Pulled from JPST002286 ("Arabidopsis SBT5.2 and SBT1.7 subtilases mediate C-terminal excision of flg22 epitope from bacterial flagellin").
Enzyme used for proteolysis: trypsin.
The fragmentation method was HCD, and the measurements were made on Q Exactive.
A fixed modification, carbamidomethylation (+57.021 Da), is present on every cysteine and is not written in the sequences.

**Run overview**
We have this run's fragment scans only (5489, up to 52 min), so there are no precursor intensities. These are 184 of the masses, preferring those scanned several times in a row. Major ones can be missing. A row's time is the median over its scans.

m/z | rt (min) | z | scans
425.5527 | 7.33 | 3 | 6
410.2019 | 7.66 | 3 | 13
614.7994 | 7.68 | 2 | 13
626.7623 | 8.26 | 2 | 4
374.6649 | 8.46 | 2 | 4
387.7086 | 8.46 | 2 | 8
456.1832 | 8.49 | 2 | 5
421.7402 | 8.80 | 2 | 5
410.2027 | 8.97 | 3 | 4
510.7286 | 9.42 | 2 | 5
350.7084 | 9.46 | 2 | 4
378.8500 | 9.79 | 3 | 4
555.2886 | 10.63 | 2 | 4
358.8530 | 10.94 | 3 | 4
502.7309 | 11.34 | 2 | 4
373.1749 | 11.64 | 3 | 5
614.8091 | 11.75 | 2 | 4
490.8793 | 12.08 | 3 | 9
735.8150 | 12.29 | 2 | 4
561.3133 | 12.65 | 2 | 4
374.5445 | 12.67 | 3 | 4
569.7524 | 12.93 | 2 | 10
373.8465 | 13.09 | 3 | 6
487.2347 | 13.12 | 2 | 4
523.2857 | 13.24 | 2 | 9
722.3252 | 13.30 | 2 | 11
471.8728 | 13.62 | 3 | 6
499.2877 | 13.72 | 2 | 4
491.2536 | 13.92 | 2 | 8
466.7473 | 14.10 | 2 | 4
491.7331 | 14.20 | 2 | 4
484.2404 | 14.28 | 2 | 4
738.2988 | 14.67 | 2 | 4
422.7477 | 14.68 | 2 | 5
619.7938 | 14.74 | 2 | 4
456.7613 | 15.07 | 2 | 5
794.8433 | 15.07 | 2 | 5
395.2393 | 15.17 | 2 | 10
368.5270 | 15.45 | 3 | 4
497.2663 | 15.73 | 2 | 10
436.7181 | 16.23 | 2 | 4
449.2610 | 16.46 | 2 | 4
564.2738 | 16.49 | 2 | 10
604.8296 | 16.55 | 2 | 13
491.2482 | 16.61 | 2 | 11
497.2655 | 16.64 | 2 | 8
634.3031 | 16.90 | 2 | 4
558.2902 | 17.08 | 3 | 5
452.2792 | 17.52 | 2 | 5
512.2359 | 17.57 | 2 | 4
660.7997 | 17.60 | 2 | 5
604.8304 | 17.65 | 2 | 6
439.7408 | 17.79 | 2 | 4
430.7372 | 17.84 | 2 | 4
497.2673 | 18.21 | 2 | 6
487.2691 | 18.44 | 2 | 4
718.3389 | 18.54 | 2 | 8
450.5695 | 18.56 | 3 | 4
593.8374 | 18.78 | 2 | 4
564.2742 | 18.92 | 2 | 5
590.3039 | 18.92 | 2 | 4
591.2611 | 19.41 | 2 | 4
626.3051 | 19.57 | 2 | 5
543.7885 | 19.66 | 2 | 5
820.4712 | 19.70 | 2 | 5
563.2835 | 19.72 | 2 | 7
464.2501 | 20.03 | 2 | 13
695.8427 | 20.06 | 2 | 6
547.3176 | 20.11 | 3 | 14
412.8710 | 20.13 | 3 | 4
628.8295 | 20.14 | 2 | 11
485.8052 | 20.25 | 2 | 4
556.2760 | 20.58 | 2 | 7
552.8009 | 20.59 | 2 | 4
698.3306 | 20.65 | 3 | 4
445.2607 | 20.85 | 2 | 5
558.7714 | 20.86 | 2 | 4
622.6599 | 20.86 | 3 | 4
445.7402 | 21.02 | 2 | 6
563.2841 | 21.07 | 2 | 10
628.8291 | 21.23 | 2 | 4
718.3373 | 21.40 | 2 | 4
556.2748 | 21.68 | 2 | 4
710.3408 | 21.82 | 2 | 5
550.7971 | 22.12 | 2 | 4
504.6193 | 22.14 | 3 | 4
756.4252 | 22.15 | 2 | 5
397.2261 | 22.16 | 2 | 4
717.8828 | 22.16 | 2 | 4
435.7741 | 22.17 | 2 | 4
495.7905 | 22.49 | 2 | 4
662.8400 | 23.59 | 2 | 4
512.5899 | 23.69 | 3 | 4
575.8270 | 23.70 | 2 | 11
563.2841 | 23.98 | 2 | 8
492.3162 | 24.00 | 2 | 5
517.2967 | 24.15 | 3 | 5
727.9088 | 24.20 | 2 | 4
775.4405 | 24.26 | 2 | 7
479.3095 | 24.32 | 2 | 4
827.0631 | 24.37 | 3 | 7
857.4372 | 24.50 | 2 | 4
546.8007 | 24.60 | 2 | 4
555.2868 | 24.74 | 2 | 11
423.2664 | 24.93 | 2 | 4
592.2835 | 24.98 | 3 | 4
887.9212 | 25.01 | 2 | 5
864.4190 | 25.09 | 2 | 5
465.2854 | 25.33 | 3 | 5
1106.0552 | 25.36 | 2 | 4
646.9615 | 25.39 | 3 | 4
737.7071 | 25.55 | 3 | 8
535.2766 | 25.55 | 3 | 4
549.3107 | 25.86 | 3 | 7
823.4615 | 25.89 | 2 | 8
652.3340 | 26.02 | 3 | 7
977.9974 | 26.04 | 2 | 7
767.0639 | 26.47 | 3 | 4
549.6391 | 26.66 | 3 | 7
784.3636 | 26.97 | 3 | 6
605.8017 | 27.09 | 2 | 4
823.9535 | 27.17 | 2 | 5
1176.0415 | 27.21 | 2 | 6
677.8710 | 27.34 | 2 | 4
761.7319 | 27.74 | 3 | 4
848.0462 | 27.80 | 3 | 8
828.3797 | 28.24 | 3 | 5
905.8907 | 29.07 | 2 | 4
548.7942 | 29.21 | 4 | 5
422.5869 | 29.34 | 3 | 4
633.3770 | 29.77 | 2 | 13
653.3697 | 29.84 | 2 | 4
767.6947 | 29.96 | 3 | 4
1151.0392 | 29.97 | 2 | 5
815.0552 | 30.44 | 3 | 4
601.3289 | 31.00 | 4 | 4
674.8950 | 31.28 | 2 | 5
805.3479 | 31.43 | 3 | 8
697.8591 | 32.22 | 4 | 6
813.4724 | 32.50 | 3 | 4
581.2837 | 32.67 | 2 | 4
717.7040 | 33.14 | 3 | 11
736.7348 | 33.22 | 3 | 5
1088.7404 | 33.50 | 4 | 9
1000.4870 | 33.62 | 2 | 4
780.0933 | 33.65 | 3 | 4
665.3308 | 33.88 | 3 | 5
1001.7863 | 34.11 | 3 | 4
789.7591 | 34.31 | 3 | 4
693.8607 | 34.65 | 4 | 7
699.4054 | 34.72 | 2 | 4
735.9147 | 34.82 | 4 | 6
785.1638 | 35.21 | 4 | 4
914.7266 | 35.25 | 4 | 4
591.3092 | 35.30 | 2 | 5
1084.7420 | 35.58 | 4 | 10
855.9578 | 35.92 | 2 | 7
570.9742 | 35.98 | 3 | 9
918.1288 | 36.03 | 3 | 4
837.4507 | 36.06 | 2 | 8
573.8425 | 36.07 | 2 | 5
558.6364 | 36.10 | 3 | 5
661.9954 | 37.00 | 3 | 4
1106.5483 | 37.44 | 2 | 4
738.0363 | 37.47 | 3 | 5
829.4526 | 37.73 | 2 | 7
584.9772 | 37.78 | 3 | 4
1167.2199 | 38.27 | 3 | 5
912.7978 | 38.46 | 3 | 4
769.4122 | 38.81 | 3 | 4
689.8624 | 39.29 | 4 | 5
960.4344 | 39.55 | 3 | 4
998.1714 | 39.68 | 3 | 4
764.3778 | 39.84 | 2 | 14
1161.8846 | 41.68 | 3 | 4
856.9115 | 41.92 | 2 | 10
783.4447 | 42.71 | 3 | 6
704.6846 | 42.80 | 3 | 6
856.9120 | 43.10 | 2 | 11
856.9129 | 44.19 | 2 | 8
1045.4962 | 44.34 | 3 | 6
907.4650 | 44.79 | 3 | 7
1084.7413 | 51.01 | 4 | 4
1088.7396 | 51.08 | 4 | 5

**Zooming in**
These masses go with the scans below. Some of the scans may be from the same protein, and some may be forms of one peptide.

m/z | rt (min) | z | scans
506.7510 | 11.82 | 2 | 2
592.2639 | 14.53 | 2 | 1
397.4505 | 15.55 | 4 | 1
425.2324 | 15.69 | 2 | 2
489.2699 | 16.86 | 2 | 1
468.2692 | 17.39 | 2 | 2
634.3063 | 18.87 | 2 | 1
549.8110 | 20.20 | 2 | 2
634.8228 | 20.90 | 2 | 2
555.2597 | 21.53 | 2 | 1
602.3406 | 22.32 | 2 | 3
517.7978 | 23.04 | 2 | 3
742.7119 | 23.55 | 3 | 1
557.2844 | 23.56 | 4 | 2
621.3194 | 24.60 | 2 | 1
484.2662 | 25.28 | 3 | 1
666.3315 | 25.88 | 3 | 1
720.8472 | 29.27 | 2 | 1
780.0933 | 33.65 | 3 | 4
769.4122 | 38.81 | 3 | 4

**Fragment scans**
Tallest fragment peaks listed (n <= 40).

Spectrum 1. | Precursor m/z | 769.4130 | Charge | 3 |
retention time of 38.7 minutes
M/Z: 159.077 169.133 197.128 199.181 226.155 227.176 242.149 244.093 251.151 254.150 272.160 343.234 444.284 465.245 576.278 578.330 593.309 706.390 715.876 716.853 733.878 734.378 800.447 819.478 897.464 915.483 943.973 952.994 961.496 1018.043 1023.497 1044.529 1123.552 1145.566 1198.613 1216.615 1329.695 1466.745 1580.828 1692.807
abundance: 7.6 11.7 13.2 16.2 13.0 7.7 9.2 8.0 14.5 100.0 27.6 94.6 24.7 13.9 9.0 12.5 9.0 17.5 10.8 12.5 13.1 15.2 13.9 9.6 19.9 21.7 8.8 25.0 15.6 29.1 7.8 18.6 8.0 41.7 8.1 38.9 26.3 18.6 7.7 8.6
Matches:
- GTLLQDVLHLATEDENLTPVK (0.99)
From: Eukaryotic aspartyl protease family protein (At3g51350, F4J3C0, Arabidopsis thaliana)
Matched peaks:
mz,ion
254.150,b3-H2O+
343.234,y3+
1145.566,y10+
1216.615,y11+
1018.043,y18++
272.160,b3+
1329.695,y12+
952.994,y17-NH3++
444.284,y4+
915.483,y8+
897.464,y16++
1466.745,y13+
1044.529,y9+
199.181,internal LL-CO
961.496,y17++
734.378,y13++ iso1
251.151,internal LH
465.245,internal DVLH
800.447,y7+
197.128,internal PV
733.878,y13++
169.133,internal PV-CO
242.149,internal LQ
1198.613,y11-H2O+
244.093,internal QD
227.176,internal LL
159.077,b2+

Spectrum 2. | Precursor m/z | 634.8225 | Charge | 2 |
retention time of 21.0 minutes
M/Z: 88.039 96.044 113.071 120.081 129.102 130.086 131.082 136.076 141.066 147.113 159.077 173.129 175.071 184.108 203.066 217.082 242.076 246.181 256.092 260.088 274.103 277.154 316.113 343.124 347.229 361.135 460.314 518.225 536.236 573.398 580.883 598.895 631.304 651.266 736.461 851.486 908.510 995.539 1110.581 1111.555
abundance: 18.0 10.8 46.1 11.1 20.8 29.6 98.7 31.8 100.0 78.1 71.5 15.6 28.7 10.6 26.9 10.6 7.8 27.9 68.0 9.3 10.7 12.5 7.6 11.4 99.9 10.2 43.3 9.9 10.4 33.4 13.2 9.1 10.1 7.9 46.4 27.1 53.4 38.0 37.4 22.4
Matches:
- GTDSGDYLITVK (0.99)
From: Eukaryotic aspartyl protease family protein (At5g19110, A0A1P8BDM1, Arabidopsis thaliana)
Matched peaks:
mz,ion
141.066,b2-H2O+
347.229,y3+
131.082,a2+
147.113,y1+
159.077,b2+
256.092,b3-H2O+
908.510,y8+
736.461,y6+
460.314,y4+
995.539,y9+
573.398,y5+
136.076,imm. Y
130.086,y1-NH3+
175.071,internal DS-CO
246.181,y2+
851.486,y7+
203.066,internal DS
129.102,y1-H2O+
88.039,imm. D
277.154,internal YL
343.124,b4-H2O+
274.103,b3+
217.082,internal TD
361.135,b4+
260.088,internal DSG
242.076,internal DSG-H2O

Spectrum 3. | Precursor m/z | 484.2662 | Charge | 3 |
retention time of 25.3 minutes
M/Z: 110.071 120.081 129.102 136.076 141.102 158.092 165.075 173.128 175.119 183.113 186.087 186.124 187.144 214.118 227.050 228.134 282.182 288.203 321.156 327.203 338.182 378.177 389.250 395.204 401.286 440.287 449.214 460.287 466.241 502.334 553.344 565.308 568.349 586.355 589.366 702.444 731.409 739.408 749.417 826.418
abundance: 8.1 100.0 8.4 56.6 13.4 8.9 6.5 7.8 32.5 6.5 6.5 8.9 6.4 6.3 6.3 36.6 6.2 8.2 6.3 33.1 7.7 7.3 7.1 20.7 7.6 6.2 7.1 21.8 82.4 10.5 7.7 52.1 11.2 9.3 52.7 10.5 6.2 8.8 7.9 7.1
Matches:
- INVIGQNFVAGYR (0.99)
From: Eukaryotic aspartyl protease family protein (At3g51350, F4J3C0, Arabidopsis thaliana)
Matched peaks:
mz,ion
120.081,imm. F
466.241,y4+
136.076,imm. Y
565.308,y5+
228.134,b2+
327.203,b3+
175.119,y1+
395.204,y3+
186.124,internal NV-CO
158.092,y1-NH3+
739.408,b7+
338.182,y2+
378.177,y3-NH3+
826.418,y7+
449.214,y4-NH3+
186.087,internal GQ
321.156,y2-NH3+
214.118,internal NV
440.287,b4+

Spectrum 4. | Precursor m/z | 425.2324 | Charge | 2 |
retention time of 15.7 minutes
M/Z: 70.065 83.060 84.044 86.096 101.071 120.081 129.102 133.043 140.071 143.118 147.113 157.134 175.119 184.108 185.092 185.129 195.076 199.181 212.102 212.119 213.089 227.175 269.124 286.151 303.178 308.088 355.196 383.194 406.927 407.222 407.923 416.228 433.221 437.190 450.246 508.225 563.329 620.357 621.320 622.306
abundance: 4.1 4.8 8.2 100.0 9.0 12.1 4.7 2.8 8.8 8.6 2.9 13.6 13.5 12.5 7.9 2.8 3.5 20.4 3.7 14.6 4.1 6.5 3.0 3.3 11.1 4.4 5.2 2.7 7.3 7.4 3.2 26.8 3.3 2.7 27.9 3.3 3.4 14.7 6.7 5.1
Matches:
- QTGLFQR (0.99)
From: Eukaryotic aspartyl protease family protein (At3g51350, F4J3C0, Arabidopsis thaliana)
Matched peaks:
mz,ion
86.096,imm. L/I
450.246,y3+
416.228,precursor-H2O++
620.357,y5+
175.119,y1+
120.081,imm. F
303.178,y2+
101.071,a1+
84.044,imm. Q-NH3
213.089,b2-NH3+
212.102,b2-H2O+
563.329,y4+
286.151,y2-NH3+
433.221,y3-NH3+
269.124,b3-H2O+
383.194,b4-NH3+

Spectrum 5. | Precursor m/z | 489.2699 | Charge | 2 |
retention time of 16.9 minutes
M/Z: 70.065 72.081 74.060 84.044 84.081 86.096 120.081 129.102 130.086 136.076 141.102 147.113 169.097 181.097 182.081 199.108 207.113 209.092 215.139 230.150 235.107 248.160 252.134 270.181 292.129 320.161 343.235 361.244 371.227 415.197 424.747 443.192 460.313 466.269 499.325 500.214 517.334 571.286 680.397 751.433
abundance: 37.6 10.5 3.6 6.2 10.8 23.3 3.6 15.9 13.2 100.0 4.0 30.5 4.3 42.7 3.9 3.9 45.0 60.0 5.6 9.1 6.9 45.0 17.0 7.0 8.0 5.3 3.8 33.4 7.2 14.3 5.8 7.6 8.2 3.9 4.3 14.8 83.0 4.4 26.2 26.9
Matches:
- EPAYGVLTK (0.99)
From: Eukaryotic aspartyl protease family protein (At3g51350, F4J3C0, Arabidopsis thaliana)
Matched peaks:
mz,ion
136.076,imm. Y
517.334,y5+
209.092,b2-H2O+
248.160,y2+
207.113,internal AY-CO
70.065,imm. P
361.244,y3+
147.113,y1+
751.433,y7+
680.397,y6+
86.096,imm. L/I
129.102,y1-H2O+
500.214,b5-H2O+
130.086,y1-NH3+
84.081,imm. K-NH3
72.081,imm. V
230.150,y2-H2O+
460.313,y4+
292.129,internal AYG
443.192,b4-H2O+
371.227,internal GVLT
270.181,internal GVL
235.107,internal AY
84.044,imm. E-H2O
424.747,y8++
215.139,internal LT
320.161,internal YGV
499.325,y5-H2O+
169.097,internal PA
141.102,internal PA-CO
199.108,a2+
343.235,y3-H2O+
74.060,imm. T

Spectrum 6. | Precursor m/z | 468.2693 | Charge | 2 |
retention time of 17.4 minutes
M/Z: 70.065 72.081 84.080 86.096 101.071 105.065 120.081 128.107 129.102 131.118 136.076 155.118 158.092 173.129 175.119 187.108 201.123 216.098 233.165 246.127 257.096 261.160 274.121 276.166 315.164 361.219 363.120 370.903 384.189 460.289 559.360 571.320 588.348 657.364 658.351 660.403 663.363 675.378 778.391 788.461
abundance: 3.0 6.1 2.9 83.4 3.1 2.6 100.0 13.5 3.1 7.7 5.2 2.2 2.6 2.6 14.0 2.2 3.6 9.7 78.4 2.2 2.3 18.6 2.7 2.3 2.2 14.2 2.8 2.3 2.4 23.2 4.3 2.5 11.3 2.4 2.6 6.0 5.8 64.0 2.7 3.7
Matches:
- FLSQVSVR (0.99)
From: Eukaryotic aspartyl protease family protein (At5g19110, A0A1P8BDM1, Arabidopsis thaliana)
Matched peaks:
mz,ion
120.081,imm. F
86.096,imm. L/I
233.165,a2+
675.378,y6+
460.289,y4+
261.160,b2+
361.219,y3+
175.119,y1+
588.348,y5+
216.098,internal SQ
72.081,imm. V
788.461,y7+
201.123,internal LS
101.071,imm. Q
658.351,y6-NH3+
158.092,y1-NH3+
173.129,internal LS-CO
571.320,y5-NH3+
657.364,y6-H2O+
187.108,internal VS
315.164,internal SQV

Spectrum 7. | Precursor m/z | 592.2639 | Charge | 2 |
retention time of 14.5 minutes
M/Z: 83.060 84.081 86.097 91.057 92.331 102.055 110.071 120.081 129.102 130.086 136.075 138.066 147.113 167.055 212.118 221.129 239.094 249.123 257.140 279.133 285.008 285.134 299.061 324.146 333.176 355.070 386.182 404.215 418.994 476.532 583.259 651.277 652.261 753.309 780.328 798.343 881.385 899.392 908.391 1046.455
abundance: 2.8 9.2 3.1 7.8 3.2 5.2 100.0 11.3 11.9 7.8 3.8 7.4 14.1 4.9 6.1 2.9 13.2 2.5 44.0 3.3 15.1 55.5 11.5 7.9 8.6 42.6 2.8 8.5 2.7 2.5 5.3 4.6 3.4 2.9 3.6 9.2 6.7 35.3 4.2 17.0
Matches:
- HFTFSCAGEK (0.99)
From: Eukaryotic aspartyl protease family protein (At5g19110, A0A1P8BDM1, Arabidopsis thaliana)
Matched peaks:
mz,ion
110.071,imm. H
285.134,b2+
257.140,a2+
899.392,y8+
1046.455,y9+
147.113,y1+
129.102,y1-H2O+
120.081,imm. F
798.343,y7+
84.081,imm. K-NH3
333.176,y3+
404.215,y4+
130.086,y1-NH3+
881.385,y8-H2O+
583.259,precursor-H2O++
102.055,imm. E
651.277,y6+
221.129,internal FT-CO
386.182,b3+
249.123,internal FT

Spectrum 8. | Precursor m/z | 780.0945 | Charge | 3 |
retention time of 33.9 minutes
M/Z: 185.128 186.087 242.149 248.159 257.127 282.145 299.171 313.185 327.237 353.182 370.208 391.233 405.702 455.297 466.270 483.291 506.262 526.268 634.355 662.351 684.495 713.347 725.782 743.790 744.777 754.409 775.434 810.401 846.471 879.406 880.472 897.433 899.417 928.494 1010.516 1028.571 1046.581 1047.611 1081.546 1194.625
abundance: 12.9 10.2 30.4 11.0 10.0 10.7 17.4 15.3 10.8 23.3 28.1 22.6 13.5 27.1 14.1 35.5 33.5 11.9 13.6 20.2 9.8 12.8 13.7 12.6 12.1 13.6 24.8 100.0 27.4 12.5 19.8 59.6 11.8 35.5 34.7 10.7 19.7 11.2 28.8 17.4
Matches:
- ALQGLPPPVDGVLALSPGSSSFTK (0.90)
From: Eukaryotic aspartyl protease family protein (At5g19110, A0A1P8BDM1, Arabidopsis thaliana)
Matched peaks:
mz,ion
810.401,y8+
897.433,y9+
483.291,b5+
928.494,y19++
1010.516,y10+
506.262,internal PPPVD
242.149,internal LQ
1081.546,y11+
370.208,b4+
455.297,a5+
353.182,b4-NH3+
391.233,internal PPPV
299.171,internal LQG
1194.625,y12+
313.185,b3+
466.270,b5-NH3+
405.702,y8++
185.128,b2+
713.347,y7+
879.406,y9-H2O+
248.159,y2+
186.087,internal QG

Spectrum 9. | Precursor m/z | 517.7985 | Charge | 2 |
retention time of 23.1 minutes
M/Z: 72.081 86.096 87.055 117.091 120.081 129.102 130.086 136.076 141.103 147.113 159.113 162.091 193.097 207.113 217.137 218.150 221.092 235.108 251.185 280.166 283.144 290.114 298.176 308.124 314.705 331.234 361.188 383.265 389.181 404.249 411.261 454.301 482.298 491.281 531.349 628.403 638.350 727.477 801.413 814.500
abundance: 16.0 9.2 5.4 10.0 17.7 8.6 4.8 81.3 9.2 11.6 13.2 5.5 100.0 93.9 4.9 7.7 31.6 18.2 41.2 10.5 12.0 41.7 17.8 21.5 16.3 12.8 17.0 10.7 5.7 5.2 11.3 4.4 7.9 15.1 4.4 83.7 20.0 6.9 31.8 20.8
Matches:
- GYSVPSLLAK (0.99)
From: Eukaryotic aspartyl protease family protein (At3g51350, F4J3C0, Arabidopsis thaliana)
Matched peaks:
mz,ion
193.097,a2+
628.403,y6+
136.076,imm. Y
290.114,b3-H2O+
221.092,b2+
308.124,b3+
814.500,y8+
298.176,internal PSL
314.705,y6++
72.081,imm. V
331.234,y3+
147.113,y1+
411.261,internal PSLL
280.166,internal PSL-H2O
86.096,imm. L/I
129.102,y1-H2O+
482.298,internal PSLLA
218.150,y2+
727.477,y7+
389.181,b4-H2O+
130.086,y1-NH3+
531.349,y5+
Further peaks fit a co-eluting peptide: SFYFSGSLK [z=2] - b2+ 235.108, y4+ 404.249, y5+ 491.281, y6+ 638.350, y7+ 801.413

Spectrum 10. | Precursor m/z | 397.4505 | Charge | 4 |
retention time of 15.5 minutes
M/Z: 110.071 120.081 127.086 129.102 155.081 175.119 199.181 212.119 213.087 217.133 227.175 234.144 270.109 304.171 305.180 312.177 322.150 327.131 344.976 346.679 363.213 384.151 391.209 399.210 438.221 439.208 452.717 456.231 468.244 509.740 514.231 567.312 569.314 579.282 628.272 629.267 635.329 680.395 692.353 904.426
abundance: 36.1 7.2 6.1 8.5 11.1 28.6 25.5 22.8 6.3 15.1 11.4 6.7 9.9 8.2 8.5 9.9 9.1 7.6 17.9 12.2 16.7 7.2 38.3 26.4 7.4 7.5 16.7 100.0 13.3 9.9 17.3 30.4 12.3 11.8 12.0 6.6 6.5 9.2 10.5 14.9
Matches:
- PGVHPFGPDNLGSHR (0.90)
- FRSTYGEIFSSHR (0.05)
The fragments do not clearly separate these candidates.
Matched peaks (first sequence):
mz,ion
456.231,y4+
391.209,b4+
110.071,imm. H
175.119,y1+
399.210,y3+
514.231,internal PFGPD
363.213,a4+
452.717,b9++
904.426,b9+
569.314,y5+
346.679,b7++
628.272,internal PFGPDN
155.081,b2+
692.353,b7+
270.109,internal GPD
509.740,b10++
312.177,y2+
327.131,internal PDN
439.208,y4-NH3+
438.221,y4-H2O+
384.151,internal GPDN
120.081,imm. F
635.329,b6+
213.087,internal PD
127.086,a2+

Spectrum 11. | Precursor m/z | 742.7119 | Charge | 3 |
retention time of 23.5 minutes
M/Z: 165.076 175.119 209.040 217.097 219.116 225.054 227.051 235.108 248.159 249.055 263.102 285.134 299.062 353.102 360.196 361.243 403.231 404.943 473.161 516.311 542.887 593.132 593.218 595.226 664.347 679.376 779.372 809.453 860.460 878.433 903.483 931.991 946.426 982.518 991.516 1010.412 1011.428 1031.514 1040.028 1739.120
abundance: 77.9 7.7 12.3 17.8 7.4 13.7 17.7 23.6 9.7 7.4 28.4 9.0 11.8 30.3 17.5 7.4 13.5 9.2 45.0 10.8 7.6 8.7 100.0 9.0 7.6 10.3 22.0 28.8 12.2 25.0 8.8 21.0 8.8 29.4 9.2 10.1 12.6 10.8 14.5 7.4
Matches:
- FDTGSSFTHLREPAYGVLTK (0.90)
From: Eukaryotic aspartyl protease family protein (At3g51350, F4J3C0, Arabidopsis thaliana)
Matched peaks:
mz,ion
982.518,y18++
263.102,b2+
235.108,a2+
931.991,y17++
1040.028,y19++
1031.514,b19-H2O++
248.159,y2+
595.226,b6+
903.483,y16++
361.243,y3+

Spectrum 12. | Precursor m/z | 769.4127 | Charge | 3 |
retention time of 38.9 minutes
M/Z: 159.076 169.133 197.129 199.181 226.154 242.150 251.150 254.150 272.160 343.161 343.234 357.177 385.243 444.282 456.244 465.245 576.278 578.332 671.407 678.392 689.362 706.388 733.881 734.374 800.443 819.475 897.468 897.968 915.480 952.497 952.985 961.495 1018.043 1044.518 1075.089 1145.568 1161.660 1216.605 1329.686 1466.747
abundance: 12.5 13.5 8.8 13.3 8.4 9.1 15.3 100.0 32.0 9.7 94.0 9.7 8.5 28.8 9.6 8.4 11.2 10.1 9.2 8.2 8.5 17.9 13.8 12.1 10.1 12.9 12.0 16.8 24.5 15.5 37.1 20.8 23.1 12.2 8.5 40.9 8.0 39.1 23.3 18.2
Same precursor as scan 1 and at about the same time. Shared peaks include that scan's y10+, y11+, y12+, y13+, y13++, y16++, y17++ and y18++.
Matches:
- GTLLQDVLHLATEDENLTPVK (0.99)
From: Eukaryotic aspartyl protease family protein (At3g51350, F4J3C0, Arabidopsis thaliana)
Matched peaks:
mz,ion
254.150,b3-H2O+
343.234,y3+
1145.568,y10+
1216.605,y11+
952.985,y17-NH3++
272.160,b3+
444.282,y4+
915.480,y8+
1329.686,y12+
1018.043,y18++
961.495,y17++
1466.747,y13+
897.968,y16++ iso1
952.497,y17-H2O++
251.150,internal LH
733.881,y13++
169.133,internal PV-CO
159.076,b2+
1044.518,y9+
897.468,y16++
800.443,y7+
357.177,internal LQD
343.161,internal QDV
456.244,internal LQDV
671.407,y6+
242.150,internal LQ
197.129,internal PV
385.243,b4+
465.245,internal DVLH
1161.660,b11+

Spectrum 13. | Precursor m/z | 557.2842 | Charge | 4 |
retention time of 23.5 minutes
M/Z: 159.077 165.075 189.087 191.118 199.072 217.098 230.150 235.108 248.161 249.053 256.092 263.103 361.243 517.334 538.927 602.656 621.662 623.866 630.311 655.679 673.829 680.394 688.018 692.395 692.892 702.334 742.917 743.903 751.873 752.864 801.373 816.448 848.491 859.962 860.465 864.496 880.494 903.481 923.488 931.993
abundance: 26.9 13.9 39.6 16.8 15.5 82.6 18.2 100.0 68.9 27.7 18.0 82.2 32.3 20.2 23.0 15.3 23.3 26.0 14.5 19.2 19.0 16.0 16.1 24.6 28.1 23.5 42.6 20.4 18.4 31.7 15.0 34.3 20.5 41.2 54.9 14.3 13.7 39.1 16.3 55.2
Same neutral mass as scan 11, in a different charge state and at about the same time. Recurring here: scan 11's b2+, y2+, y3+, y16++ and y17++.
Matches:
- FDTGSSFTHLREPAYGVLTK (0.99)
From: Eukaryotic aspartyl protease family protein (At3g51350, F4J3C0, Arabidopsis thaliana)
Matched peaks:
mz,ion
235.108,a2+
263.103,b2+
248.161,y2+
931.993,y17++
860.465,y15++ iso1
742.917,y13++
859.962,y15++
903.481,y16++
816.448,y14++
361.243,y3+
692.892,y12++ iso1
159.077,internal TG
623.866,y11++
692.395,y12++
621.662,y17+++
848.491,y8+
517.334,y5+
230.150,y2-H2O+
923.488,y17-NH3++
680.394,y6+
602.656,y16+++

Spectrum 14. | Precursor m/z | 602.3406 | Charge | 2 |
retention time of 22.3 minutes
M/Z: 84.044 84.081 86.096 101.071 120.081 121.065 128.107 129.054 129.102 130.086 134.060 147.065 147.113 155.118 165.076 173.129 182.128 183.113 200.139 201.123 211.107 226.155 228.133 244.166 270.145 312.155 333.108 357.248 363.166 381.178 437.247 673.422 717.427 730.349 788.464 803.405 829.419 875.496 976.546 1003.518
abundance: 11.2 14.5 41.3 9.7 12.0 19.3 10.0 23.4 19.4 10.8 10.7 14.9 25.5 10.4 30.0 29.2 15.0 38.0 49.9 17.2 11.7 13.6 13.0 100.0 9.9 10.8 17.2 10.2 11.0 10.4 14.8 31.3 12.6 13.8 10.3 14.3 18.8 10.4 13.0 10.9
Matches:
- QVTSAFNVIPK (0.99)
From: Eukaryotic aspartyl protease family protein (At5g19110, A0A1P8BDM1, Arabidopsis thaliana)
Matched peaks:
mz,ion
244.166,y2+
200.139,a2+
86.096,imm. L/I
183.113,internal VT-H2O
173.129,internal VT-CO
147.113,y1+
129.102,y1-H2O+
829.419,b8-H2O+
201.123,internal VT
84.081,imm. K-NH3
730.349,b7-H2O+
226.155,y2-H2O+
228.133,b2+
976.546,y9+
717.427,y6+
120.081,imm. F
211.107,b2-NH3+
84.044,imm. Q-NH3
312.155,b3-NH3+
130.086,y1-NH3+
875.496,y8+
788.464,y7+
357.248,y3+
101.071,a1+

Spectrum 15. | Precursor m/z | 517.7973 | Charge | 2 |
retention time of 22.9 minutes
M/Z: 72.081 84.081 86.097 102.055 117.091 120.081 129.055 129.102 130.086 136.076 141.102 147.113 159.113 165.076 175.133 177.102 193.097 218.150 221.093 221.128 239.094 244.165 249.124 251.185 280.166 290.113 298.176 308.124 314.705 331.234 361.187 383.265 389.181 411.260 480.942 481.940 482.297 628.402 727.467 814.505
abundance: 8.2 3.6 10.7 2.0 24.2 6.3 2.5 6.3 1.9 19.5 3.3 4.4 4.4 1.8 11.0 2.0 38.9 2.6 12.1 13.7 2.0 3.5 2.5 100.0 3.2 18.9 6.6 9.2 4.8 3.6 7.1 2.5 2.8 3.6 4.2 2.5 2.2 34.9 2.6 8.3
Same precursor as scan 9 and at about the same time. The peaks in common include scan 9's b3+, y1+, y2+, y3+, y6+, y6++, y7+ and y8+.
Matches:
- GYSVPSLLAK (0.99)
From: Eukaryotic aspartyl protease family protein (At3g51350, F4J3C0, Arabidopsis thaliana)
Matched peaks:
mz,ion
193.097,a2+
628.402,y6+
136.076,imm. Y
290.113,b3-H2O+
221.093,b2+
86.097,imm. L/I
308.124,b3+
814.505,y8+
72.081,imm. V
298.176,internal PSL
129.102,y1-H2O+
314.705,y6++
147.113,y1+
331.234,y3+
84.081,imm. K-NH3
411.260,internal PSLL
280.166,internal PSL-H2O
389.181,b4-H2O+
218.150,y2+
727.467,y7+
482.297,internal PSLLA
130.086,y1-NH3+

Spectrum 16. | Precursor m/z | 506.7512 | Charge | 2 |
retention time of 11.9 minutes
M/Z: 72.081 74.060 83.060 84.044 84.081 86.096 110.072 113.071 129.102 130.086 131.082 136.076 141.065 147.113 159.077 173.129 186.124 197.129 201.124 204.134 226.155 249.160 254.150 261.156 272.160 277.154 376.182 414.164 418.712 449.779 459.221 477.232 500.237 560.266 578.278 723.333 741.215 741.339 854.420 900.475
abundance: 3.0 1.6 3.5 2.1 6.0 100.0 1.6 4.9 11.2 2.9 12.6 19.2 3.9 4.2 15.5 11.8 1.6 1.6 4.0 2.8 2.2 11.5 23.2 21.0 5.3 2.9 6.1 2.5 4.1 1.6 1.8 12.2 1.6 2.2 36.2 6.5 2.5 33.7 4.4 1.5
Matches:
- ASLYTTDGGK (0.50)
- ASIYTTDGGK (0.50)
Leucine and isoleucine cannot be told apart here.
From: Eukaryotic aspartyl protease family protein (At5g19110, A0A1P8BDM1, Arabidopsis thaliana)
Matched peaks (first sequence):
mz,ion
86.096,imm. L/I
578.278,y6+
741.339,y7+
254.150,b3-H2O+
261.156,y3+
136.076,imm. Y
159.077,b2+
131.082,a2+
477.232,y5+
173.129,internal SL-CO
249.160,internal LY-CO
129.102,y1-H2O+
723.333,y7-H2O+
376.182,y4+
84.081,imm. K-NH3
272.160,b3+
854.420,y8+
147.113,y1+
418.712,y8-H2O++
201.124,internal SL
141.065,b2-H2O+
130.086,y1-NH3+
277.154,internal LY
204.134,y2+
560.266,y6-H2O+
459.221,y5-H2O+
74.060,imm. T
186.124,y2-H2O+

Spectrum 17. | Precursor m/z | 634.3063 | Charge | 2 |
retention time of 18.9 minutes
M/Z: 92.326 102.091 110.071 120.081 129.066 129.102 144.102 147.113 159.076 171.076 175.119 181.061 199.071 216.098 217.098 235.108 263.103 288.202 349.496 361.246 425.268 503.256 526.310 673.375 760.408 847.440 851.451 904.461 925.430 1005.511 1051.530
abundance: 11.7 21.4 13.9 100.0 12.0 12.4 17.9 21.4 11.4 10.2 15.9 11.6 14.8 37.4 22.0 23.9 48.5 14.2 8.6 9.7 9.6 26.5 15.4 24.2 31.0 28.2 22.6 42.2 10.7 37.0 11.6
Matches:
- FDTGSSFTHLR (0.99)
From: Eukaryotic aspartyl protease family protein (At3g51350, F4J3C0, Arabidopsis thaliana)
Matched peaks:
mz,ion
120.081,imm. F
263.103,b2+
904.461,y8+
1005.511,y9+
760.408,y6+
847.440,y7+
503.256,y9++
673.375,y5+
235.108,a2+
175.119,y1+
526.310,y4+
288.202,y2+
110.071,imm. H
159.076,internal TG
425.268,y3+

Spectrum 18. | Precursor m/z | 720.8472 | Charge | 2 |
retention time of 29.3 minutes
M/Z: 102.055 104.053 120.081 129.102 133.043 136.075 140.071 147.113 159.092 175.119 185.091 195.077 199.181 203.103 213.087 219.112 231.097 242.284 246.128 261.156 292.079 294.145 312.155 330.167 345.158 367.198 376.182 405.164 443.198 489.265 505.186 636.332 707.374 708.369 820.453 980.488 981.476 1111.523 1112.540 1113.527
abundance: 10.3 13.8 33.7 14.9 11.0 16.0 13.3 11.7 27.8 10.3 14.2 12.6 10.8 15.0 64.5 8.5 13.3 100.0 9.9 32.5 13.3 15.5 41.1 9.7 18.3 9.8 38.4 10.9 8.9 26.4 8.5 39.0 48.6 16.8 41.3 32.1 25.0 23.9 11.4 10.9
Matches:
- ETVMCLAFIDGGK (0.99)
From: Eukaryotic aspartyl protease family protein (At5g19110, A0A1P8BDM1, Arabidopsis thaliana)
Matched peaks:
mz,ion
213.087,b2-H2O+
707.374,y7+
820.453,y8+
312.155,b3-H2O+
636.332,y6+
376.182,y4+
120.081,imm. F
261.156,y3+
980.488,y9+
489.265,y5+
1111.523,y10+
345.158,internal CLA
203.103,a2+
129.102,y1-H2O+
104.053,imm. M
231.097,b2+
292.079,internal MC
147.113,y1+
133.043,imm. C(cam)
405.164,internal MCL
102.055,a1+
330.167,b3+
443.198,b4-H2O+
219.112,internal AF

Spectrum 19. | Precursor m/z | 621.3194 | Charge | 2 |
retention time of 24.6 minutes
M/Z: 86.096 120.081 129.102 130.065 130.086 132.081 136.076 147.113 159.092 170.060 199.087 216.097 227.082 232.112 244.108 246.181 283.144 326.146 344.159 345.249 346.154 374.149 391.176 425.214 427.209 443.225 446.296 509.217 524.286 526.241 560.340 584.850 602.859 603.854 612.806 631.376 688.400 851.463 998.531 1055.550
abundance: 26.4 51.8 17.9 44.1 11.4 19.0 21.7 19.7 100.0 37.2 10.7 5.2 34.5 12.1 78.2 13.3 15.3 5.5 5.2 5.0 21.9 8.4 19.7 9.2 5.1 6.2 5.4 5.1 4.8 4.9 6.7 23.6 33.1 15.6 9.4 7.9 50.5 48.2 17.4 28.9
Matches:
- WGFYGANTVVK (0.99)
From: Eukaryotic aspartyl protease family protein (At5g19110, A0A1P8BDM1, Arabidopsis thaliana)
Matched peaks:
mz,ion
159.092,imm. W
244.108,b2+
120.081,imm. F
688.400,y7+
851.463,y8+
1055.550,y10+
136.076,imm. Y
147.113,y1+
391.176,b3+
129.102,y1-H2O+
998.531,y9+
246.181,y2+
130.086,y1-NH3+
612.806,precursor-NH3++
631.376,y6+
560.340,y5+
446.296,y4+
216.097,internal NT
344.159,internal GANT
345.249,y3+

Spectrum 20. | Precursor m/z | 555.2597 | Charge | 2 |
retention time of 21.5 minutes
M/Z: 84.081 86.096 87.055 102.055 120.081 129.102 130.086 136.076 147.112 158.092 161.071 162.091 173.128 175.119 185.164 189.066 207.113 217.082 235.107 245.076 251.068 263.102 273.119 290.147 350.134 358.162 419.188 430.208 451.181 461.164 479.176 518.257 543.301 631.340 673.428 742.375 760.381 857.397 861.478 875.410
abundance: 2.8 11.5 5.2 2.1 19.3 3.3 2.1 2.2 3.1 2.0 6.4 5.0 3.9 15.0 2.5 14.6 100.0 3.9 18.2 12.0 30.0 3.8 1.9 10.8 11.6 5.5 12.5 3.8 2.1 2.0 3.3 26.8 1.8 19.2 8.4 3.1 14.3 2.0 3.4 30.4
Matches:
- SFDELVEDR (0.99)
From: Eukaryotic aspartyl protease family protein (At3g51350, F4J3C0, Arabidopsis thaliana)
Matched peaks:
mz,ion
207.113,a2+
875.410,y7+
518.257,y4+
120.081,imm. F
631.340,y5+
235.107,b2+
175.119,y1+
760.381,y6+
419.188,y3+
245.076,internal DE
350.134,b3+
86.096,imm. L/I
290.147,y2+
358.162,internal DEL
217.082,internal DE-CO
263.102,internal FD
479.176,b4+
742.375,y6-H2O+
451.181,a4+
102.055,imm. E
158.092,y1-NH3+
857.397,y7-H2O+
461.164,b4-H2O+
273.119,y2-NH3+

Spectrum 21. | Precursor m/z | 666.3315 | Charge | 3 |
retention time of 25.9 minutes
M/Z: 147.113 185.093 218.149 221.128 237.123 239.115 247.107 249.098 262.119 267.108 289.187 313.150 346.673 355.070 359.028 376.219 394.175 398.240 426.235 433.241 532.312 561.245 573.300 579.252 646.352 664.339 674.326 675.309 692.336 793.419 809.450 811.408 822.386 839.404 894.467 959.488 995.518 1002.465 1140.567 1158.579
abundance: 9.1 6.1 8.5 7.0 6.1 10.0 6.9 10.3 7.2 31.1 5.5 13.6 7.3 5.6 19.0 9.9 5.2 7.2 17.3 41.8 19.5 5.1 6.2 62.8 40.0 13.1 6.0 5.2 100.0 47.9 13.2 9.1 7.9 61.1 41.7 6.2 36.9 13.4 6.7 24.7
Matches:
- HEPTNLFYTTFNVGSAAK (0.99)
From: Eukaryotic aspartyl protease family protein (At5g19110, A0A1P8BDM1, Arabidopsis thaliana)
Matched peaks:
mz,ion
692.336,b6+
579.252,b5+
839.404,b7+
793.419,y8+
433.241,y5+
894.467,y9+
646.352,y7+
995.518,y10+
267.108,b2+
1158.579,y11+
532.312,y6+
426.235,internal PTNL
313.150,internal PTN
1002.465,b8+
664.339,a6+
249.098,b2-H2O+
239.115,a2+
376.219,y4+
147.113,y1+
811.408,a7+
218.149,y2+
346.673,b6++
262.119,internal FN
1140.567,y11-H2O+
573.300,internal PTNLF
674.326,b6-H2O+
289.187,y3+
675.309,b6-NH3+
561.245,b5-H2O+

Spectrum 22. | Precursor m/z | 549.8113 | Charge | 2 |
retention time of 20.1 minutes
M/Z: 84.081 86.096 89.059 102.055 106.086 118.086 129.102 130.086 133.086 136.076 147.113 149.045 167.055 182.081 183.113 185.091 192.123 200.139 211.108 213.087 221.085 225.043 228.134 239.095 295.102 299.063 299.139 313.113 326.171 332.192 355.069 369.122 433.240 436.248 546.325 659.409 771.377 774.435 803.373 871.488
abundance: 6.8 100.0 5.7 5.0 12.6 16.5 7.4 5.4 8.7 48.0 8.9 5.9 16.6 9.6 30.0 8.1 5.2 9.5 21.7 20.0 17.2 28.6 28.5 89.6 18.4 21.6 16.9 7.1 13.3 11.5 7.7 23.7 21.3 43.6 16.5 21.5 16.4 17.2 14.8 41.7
Matches:
- LNPDLLTGGAK (0.99)
From: Eukaryotic aspartyl protease family protein (At5g19110, A0A1P8BDM1, Arabidopsis thaliana)
Matched peaks:
mz,ion
86.096,imm. L/I
436.248,y9++
871.488,y9+
228.134,b2+
211.108,b2-NH3+
659.409,y7+
433.240,y5+
213.087,internal PD
774.435,y8+
546.325,y6+
326.171,internal PDL
332.192,y4+
200.139,a2+
147.113,y1+
185.091,internal PD-CO
129.102,y1-H2O+
84.081,imm. K-NH3
130.086,y1-NH3+

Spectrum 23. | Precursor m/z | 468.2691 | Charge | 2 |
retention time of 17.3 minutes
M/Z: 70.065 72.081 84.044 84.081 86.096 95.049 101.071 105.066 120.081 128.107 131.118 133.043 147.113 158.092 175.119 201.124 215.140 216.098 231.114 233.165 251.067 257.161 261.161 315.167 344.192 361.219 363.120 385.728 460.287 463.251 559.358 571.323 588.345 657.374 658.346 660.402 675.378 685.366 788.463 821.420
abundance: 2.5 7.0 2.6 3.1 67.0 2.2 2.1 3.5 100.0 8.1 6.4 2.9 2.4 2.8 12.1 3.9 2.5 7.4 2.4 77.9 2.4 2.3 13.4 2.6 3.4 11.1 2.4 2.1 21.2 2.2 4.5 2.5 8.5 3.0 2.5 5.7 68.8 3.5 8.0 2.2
The same precursor as scan 6 and at about the same time. Shared peaks include scan 6's b2+, y1+, y3+, y4+, y5+, y6+ and y7+.
Matches:
- FLSQVSVR (0.99)
From: Eukaryotic aspartyl protease family protein (At5g19110, A0A1P8BDM1, Arabidopsis thaliana)
Matched peaks:
mz,ion
120.081,imm. F
233.165,a2+
675.378,y6+
86.096,imm. L/I
460.287,y4+
261.161,b2+
175.119,y1+
361.219,y3+
588.345,y5+
788.463,y7+
216.098,internal SQ
72.081,imm. V
201.124,internal LS
344.192,y3-NH3+
657.374,y6-H2O+
158.092,y1-NH3+
315.167,internal SQV
84.044,imm. Q-NH3
658.346,y6-NH3+
571.323,y5-NH3+
257.161,y2-NH3+
385.728,y7-H2O++
101.071,imm. Q

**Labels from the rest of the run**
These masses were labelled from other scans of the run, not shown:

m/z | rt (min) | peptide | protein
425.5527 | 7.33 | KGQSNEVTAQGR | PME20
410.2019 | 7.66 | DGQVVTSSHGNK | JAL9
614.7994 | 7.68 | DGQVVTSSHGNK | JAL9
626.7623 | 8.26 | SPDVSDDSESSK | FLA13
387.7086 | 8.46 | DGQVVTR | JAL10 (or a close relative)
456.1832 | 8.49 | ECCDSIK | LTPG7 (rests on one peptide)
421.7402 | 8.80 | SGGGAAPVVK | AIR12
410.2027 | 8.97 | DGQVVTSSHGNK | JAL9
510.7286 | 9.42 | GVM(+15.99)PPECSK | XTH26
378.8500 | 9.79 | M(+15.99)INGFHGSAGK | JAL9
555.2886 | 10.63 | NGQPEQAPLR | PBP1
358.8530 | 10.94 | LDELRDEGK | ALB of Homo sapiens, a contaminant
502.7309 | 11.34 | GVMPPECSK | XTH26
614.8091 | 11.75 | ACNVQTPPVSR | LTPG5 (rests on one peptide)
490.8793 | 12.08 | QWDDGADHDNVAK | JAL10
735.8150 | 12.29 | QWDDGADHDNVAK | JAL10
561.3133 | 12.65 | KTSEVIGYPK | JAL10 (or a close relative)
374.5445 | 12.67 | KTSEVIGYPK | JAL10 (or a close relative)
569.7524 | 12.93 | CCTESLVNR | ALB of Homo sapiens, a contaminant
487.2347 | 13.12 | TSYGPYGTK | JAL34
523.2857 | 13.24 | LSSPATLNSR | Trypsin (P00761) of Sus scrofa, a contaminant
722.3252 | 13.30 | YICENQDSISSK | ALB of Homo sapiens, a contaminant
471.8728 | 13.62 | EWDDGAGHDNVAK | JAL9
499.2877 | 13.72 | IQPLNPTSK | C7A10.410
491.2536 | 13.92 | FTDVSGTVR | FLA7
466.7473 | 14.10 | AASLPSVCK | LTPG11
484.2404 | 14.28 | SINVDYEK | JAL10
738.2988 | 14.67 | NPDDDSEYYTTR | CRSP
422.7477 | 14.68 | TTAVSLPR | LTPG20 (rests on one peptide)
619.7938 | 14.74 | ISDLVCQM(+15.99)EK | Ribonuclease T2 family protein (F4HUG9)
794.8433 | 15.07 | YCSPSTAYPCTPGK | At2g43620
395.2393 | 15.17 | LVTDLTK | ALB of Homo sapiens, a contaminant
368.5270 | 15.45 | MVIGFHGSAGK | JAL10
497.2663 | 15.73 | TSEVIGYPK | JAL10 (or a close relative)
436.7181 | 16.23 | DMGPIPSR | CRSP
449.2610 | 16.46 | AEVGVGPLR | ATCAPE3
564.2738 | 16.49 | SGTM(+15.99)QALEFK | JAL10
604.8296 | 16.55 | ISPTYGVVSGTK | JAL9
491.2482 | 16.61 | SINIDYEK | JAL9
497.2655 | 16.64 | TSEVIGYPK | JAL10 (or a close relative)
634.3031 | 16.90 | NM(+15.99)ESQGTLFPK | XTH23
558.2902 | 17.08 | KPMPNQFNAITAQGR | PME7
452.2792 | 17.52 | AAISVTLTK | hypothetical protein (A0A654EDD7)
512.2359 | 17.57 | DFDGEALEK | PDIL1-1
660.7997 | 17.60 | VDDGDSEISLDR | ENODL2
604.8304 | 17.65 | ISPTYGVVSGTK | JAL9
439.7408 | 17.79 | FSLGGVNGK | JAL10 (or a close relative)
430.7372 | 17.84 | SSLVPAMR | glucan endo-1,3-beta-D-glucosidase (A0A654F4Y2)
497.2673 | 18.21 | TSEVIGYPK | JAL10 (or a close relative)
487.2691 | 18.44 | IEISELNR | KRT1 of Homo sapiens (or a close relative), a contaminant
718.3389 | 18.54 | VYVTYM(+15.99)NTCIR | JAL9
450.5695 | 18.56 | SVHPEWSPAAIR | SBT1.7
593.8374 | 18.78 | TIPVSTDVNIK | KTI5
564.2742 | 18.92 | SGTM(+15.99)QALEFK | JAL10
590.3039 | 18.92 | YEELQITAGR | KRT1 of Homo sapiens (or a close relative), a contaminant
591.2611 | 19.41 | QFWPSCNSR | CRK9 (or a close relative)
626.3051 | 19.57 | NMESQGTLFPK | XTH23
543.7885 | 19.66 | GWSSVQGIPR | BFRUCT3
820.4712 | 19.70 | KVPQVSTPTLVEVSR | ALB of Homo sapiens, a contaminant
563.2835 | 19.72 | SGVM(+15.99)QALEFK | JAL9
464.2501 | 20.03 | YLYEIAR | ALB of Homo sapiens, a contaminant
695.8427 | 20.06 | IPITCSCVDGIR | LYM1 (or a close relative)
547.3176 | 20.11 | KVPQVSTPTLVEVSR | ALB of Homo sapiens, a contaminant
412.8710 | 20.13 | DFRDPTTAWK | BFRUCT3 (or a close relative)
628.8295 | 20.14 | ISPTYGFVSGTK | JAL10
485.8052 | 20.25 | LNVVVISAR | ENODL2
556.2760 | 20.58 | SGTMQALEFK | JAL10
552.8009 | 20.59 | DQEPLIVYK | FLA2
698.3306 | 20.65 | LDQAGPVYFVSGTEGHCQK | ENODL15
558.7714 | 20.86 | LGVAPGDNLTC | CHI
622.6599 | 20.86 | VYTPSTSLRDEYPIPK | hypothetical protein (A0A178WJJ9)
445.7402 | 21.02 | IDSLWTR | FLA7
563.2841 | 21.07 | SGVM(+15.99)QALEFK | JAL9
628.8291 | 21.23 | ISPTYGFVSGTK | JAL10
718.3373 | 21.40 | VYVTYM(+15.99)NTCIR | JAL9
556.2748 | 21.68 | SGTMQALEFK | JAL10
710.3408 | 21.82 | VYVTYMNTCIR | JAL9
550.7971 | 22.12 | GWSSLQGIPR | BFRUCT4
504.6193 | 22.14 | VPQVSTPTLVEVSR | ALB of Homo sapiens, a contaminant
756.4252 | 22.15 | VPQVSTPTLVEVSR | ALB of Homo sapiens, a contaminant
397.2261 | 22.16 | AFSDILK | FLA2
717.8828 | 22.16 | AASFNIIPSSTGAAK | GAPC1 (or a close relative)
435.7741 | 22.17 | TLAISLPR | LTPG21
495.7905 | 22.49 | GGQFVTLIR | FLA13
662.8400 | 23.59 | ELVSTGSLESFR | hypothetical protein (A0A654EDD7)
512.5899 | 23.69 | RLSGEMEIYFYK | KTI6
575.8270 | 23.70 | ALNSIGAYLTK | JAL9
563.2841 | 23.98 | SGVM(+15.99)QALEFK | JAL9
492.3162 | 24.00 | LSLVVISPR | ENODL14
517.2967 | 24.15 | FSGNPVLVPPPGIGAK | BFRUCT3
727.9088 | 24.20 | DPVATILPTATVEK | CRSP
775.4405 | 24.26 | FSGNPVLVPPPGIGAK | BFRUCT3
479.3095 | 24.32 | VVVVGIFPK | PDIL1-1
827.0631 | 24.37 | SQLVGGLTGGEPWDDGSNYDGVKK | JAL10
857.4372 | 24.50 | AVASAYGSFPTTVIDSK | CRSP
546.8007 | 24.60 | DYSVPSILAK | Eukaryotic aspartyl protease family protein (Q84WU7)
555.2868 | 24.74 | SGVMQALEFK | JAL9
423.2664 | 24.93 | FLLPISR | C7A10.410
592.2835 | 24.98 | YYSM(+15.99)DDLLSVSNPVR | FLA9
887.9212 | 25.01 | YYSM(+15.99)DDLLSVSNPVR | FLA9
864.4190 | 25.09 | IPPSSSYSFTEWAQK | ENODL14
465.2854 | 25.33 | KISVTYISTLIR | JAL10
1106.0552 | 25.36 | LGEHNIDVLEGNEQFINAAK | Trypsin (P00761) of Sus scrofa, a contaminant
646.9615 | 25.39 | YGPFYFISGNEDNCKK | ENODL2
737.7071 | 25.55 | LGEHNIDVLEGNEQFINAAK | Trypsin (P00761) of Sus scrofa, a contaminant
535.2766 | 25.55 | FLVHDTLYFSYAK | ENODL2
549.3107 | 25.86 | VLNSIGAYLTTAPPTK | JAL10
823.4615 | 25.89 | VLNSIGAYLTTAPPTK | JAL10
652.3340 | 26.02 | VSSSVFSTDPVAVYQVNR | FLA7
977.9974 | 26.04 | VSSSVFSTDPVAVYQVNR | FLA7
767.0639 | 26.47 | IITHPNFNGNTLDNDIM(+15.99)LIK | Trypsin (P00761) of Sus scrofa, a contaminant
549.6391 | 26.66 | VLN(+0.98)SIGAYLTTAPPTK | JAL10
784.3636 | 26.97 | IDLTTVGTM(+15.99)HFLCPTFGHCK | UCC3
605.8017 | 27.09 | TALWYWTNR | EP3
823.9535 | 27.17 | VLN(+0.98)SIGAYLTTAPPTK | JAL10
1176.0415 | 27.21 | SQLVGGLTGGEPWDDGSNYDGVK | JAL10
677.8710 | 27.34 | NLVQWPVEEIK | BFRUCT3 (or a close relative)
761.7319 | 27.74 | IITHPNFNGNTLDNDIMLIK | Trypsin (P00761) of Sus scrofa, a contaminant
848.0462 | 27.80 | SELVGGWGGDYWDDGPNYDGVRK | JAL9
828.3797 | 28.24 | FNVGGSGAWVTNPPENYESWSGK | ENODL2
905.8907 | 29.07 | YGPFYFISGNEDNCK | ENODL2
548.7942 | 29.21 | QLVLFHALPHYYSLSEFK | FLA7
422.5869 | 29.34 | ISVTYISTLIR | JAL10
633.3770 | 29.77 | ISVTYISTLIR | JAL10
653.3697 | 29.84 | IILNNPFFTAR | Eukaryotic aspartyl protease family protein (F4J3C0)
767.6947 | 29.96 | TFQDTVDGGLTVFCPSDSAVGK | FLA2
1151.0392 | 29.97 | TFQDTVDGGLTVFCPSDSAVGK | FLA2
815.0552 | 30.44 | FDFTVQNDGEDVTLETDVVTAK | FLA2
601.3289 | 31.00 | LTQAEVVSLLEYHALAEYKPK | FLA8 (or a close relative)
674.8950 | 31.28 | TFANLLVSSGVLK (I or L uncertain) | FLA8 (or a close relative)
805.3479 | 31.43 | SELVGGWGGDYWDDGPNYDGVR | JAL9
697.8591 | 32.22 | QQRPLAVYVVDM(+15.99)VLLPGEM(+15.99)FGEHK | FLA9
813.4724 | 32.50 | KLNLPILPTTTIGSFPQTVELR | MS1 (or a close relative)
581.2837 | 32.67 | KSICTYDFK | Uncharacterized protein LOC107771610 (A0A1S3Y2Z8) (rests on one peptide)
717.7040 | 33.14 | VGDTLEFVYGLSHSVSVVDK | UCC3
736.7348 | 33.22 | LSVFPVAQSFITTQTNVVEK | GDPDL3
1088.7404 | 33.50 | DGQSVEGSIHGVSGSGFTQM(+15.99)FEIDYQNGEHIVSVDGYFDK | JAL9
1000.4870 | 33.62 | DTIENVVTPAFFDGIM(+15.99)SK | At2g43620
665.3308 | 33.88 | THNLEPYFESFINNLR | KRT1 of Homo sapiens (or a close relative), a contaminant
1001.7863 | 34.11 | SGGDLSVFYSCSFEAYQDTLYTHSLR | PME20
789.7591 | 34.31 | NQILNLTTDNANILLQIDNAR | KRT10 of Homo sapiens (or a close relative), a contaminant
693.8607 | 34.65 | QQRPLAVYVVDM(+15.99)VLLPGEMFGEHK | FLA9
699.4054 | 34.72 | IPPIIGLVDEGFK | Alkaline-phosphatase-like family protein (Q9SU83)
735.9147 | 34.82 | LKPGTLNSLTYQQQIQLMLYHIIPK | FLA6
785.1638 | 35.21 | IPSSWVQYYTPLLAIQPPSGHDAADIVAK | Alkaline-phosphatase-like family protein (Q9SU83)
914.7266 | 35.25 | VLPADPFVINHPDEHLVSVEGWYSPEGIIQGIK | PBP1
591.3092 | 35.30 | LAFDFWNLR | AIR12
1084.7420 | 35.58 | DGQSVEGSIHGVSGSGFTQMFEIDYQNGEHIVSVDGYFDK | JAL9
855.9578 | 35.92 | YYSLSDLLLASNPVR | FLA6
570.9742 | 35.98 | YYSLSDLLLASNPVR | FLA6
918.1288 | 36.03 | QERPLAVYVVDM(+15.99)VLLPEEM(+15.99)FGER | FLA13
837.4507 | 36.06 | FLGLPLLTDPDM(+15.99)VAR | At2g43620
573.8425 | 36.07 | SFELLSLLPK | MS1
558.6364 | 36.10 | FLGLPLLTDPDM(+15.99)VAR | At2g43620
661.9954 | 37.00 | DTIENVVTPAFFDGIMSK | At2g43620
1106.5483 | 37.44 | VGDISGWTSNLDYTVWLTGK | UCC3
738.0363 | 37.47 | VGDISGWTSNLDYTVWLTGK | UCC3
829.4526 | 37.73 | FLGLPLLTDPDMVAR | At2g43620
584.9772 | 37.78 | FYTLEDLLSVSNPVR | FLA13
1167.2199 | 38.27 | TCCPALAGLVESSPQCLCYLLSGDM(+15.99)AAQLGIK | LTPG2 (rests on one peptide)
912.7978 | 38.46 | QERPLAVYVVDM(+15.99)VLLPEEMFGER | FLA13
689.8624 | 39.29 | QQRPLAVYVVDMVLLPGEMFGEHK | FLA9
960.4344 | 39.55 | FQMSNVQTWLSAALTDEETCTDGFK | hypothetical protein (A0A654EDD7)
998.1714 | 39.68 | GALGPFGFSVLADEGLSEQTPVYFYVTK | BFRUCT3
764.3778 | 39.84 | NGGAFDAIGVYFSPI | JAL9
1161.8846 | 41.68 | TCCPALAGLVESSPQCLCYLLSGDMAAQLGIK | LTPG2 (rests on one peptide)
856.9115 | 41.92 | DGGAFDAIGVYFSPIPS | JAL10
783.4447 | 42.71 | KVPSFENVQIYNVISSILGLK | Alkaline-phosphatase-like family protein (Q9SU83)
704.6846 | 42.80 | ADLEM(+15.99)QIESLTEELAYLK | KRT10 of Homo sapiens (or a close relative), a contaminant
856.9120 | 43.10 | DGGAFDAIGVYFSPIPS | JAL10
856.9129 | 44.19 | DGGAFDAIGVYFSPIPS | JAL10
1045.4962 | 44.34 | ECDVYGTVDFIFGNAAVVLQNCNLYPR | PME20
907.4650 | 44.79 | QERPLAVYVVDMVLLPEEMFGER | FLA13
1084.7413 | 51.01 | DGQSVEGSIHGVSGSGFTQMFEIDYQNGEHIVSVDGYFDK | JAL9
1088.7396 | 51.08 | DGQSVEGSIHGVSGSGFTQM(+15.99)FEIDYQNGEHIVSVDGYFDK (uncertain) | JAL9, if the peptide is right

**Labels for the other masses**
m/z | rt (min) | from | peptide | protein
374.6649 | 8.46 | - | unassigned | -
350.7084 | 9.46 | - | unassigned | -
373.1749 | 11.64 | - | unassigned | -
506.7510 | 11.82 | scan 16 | ASLYTTDGGK (I or L uncertain) | Eukaryotic aspartyl protease family protein (A0A1P8BDM1)
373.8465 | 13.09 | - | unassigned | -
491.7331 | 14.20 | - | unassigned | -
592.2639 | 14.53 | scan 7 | HFTFSCAGEK | Eukaryotic aspartyl protease family protein (A0A1P8BDM1)
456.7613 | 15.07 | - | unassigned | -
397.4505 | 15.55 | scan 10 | PGVHPFGPDNLGSHR | -
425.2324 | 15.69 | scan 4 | QTGLFQR | Eukaryotic aspartyl protease family protein (F4J3C0)
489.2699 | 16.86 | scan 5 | EPAYGVLTK | Eukaryotic aspartyl protease family protein (F4J3C0)
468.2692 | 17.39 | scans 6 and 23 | FLSQVSVR | Eukaryotic aspartyl protease family protein (A0A1P8BDM1)
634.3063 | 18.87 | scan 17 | FDTGSSFTHLR | Eukaryotic aspartyl protease family protein (F4J3C0)
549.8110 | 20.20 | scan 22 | LNPDLLTGGAK | Eukaryotic aspartyl protease family protein (A0A1P8BDM1)
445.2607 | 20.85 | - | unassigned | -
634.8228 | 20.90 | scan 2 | GTDSGDYLITVK | Eukaryotic aspartyl protease family protein (A0A1P8BDM1)
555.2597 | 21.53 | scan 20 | SFDELVEDR | Eukaryotic aspartyl protease family protein (F4J3C0)
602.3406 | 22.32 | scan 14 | QVTSAFNVIPK | Eukaryotic aspartyl protease family protein (A0A1P8BDM1)
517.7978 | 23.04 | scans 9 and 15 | GYSVPSLLAK | Eukaryotic aspartyl protease family protein (F4J3C0)
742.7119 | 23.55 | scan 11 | FDTGSSFTHLREPAYGVLTK | Eukaryotic aspartyl protease family protein (F4J3C0)
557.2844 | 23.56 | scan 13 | FDTGSSFTHLREPAYGVLTK | Eukaryotic aspartyl protease family protein (F4J3C0)
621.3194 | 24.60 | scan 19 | WGFYGANTVVK | Eukaryotic aspartyl protease family protein (A0A1P8BDM1)
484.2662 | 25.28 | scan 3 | INVIGQNFVAGYR | Eukaryotic aspartyl protease family protein (F4J3C0)
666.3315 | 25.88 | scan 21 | HEPTNLFYTTFNVGSAAK | Eukaryotic aspartyl protease family protein (A0A1P8BDM1)
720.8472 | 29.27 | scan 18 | ETVMCLAFIDGGK | Eukaryotic aspartyl protease family protein (A0A1P8BDM1)
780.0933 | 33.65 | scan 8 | ALQGLPPPVDGVLALSPGSSSFTK | Eukaryotic aspartyl protease family protein (A0A1P8BDM1)
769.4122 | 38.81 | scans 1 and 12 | GTLLQDVLHLATEDENLTPVK | Eukaryotic aspartyl protease family protein (F4J3C0)

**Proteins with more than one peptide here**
- Scans 1, 3, 4, 5, 9, 11, 12, 13, 15, 17 and 20: 8 peptides of Eukaryotic aspartyl protease family protein (At3g51350, F4J3C0, Arabidopsis thaliana). These scans cover residues 199-219, 230-236, 250-259, 327-355 and 423-435 of its 528 residues.
- Scans 2, 6, 7, 8, 14, 16, 18, 19, 21, 22 and 23: 10 peptides of Eukaryotic aspartyl protease family protein (At5g19110, A0A1P8BDM1, Arabidopsis thaliana). These scans cover residues 69-86, 159-221, 262-273, 284-294, 369-379 and 382-394 of its 441 residues.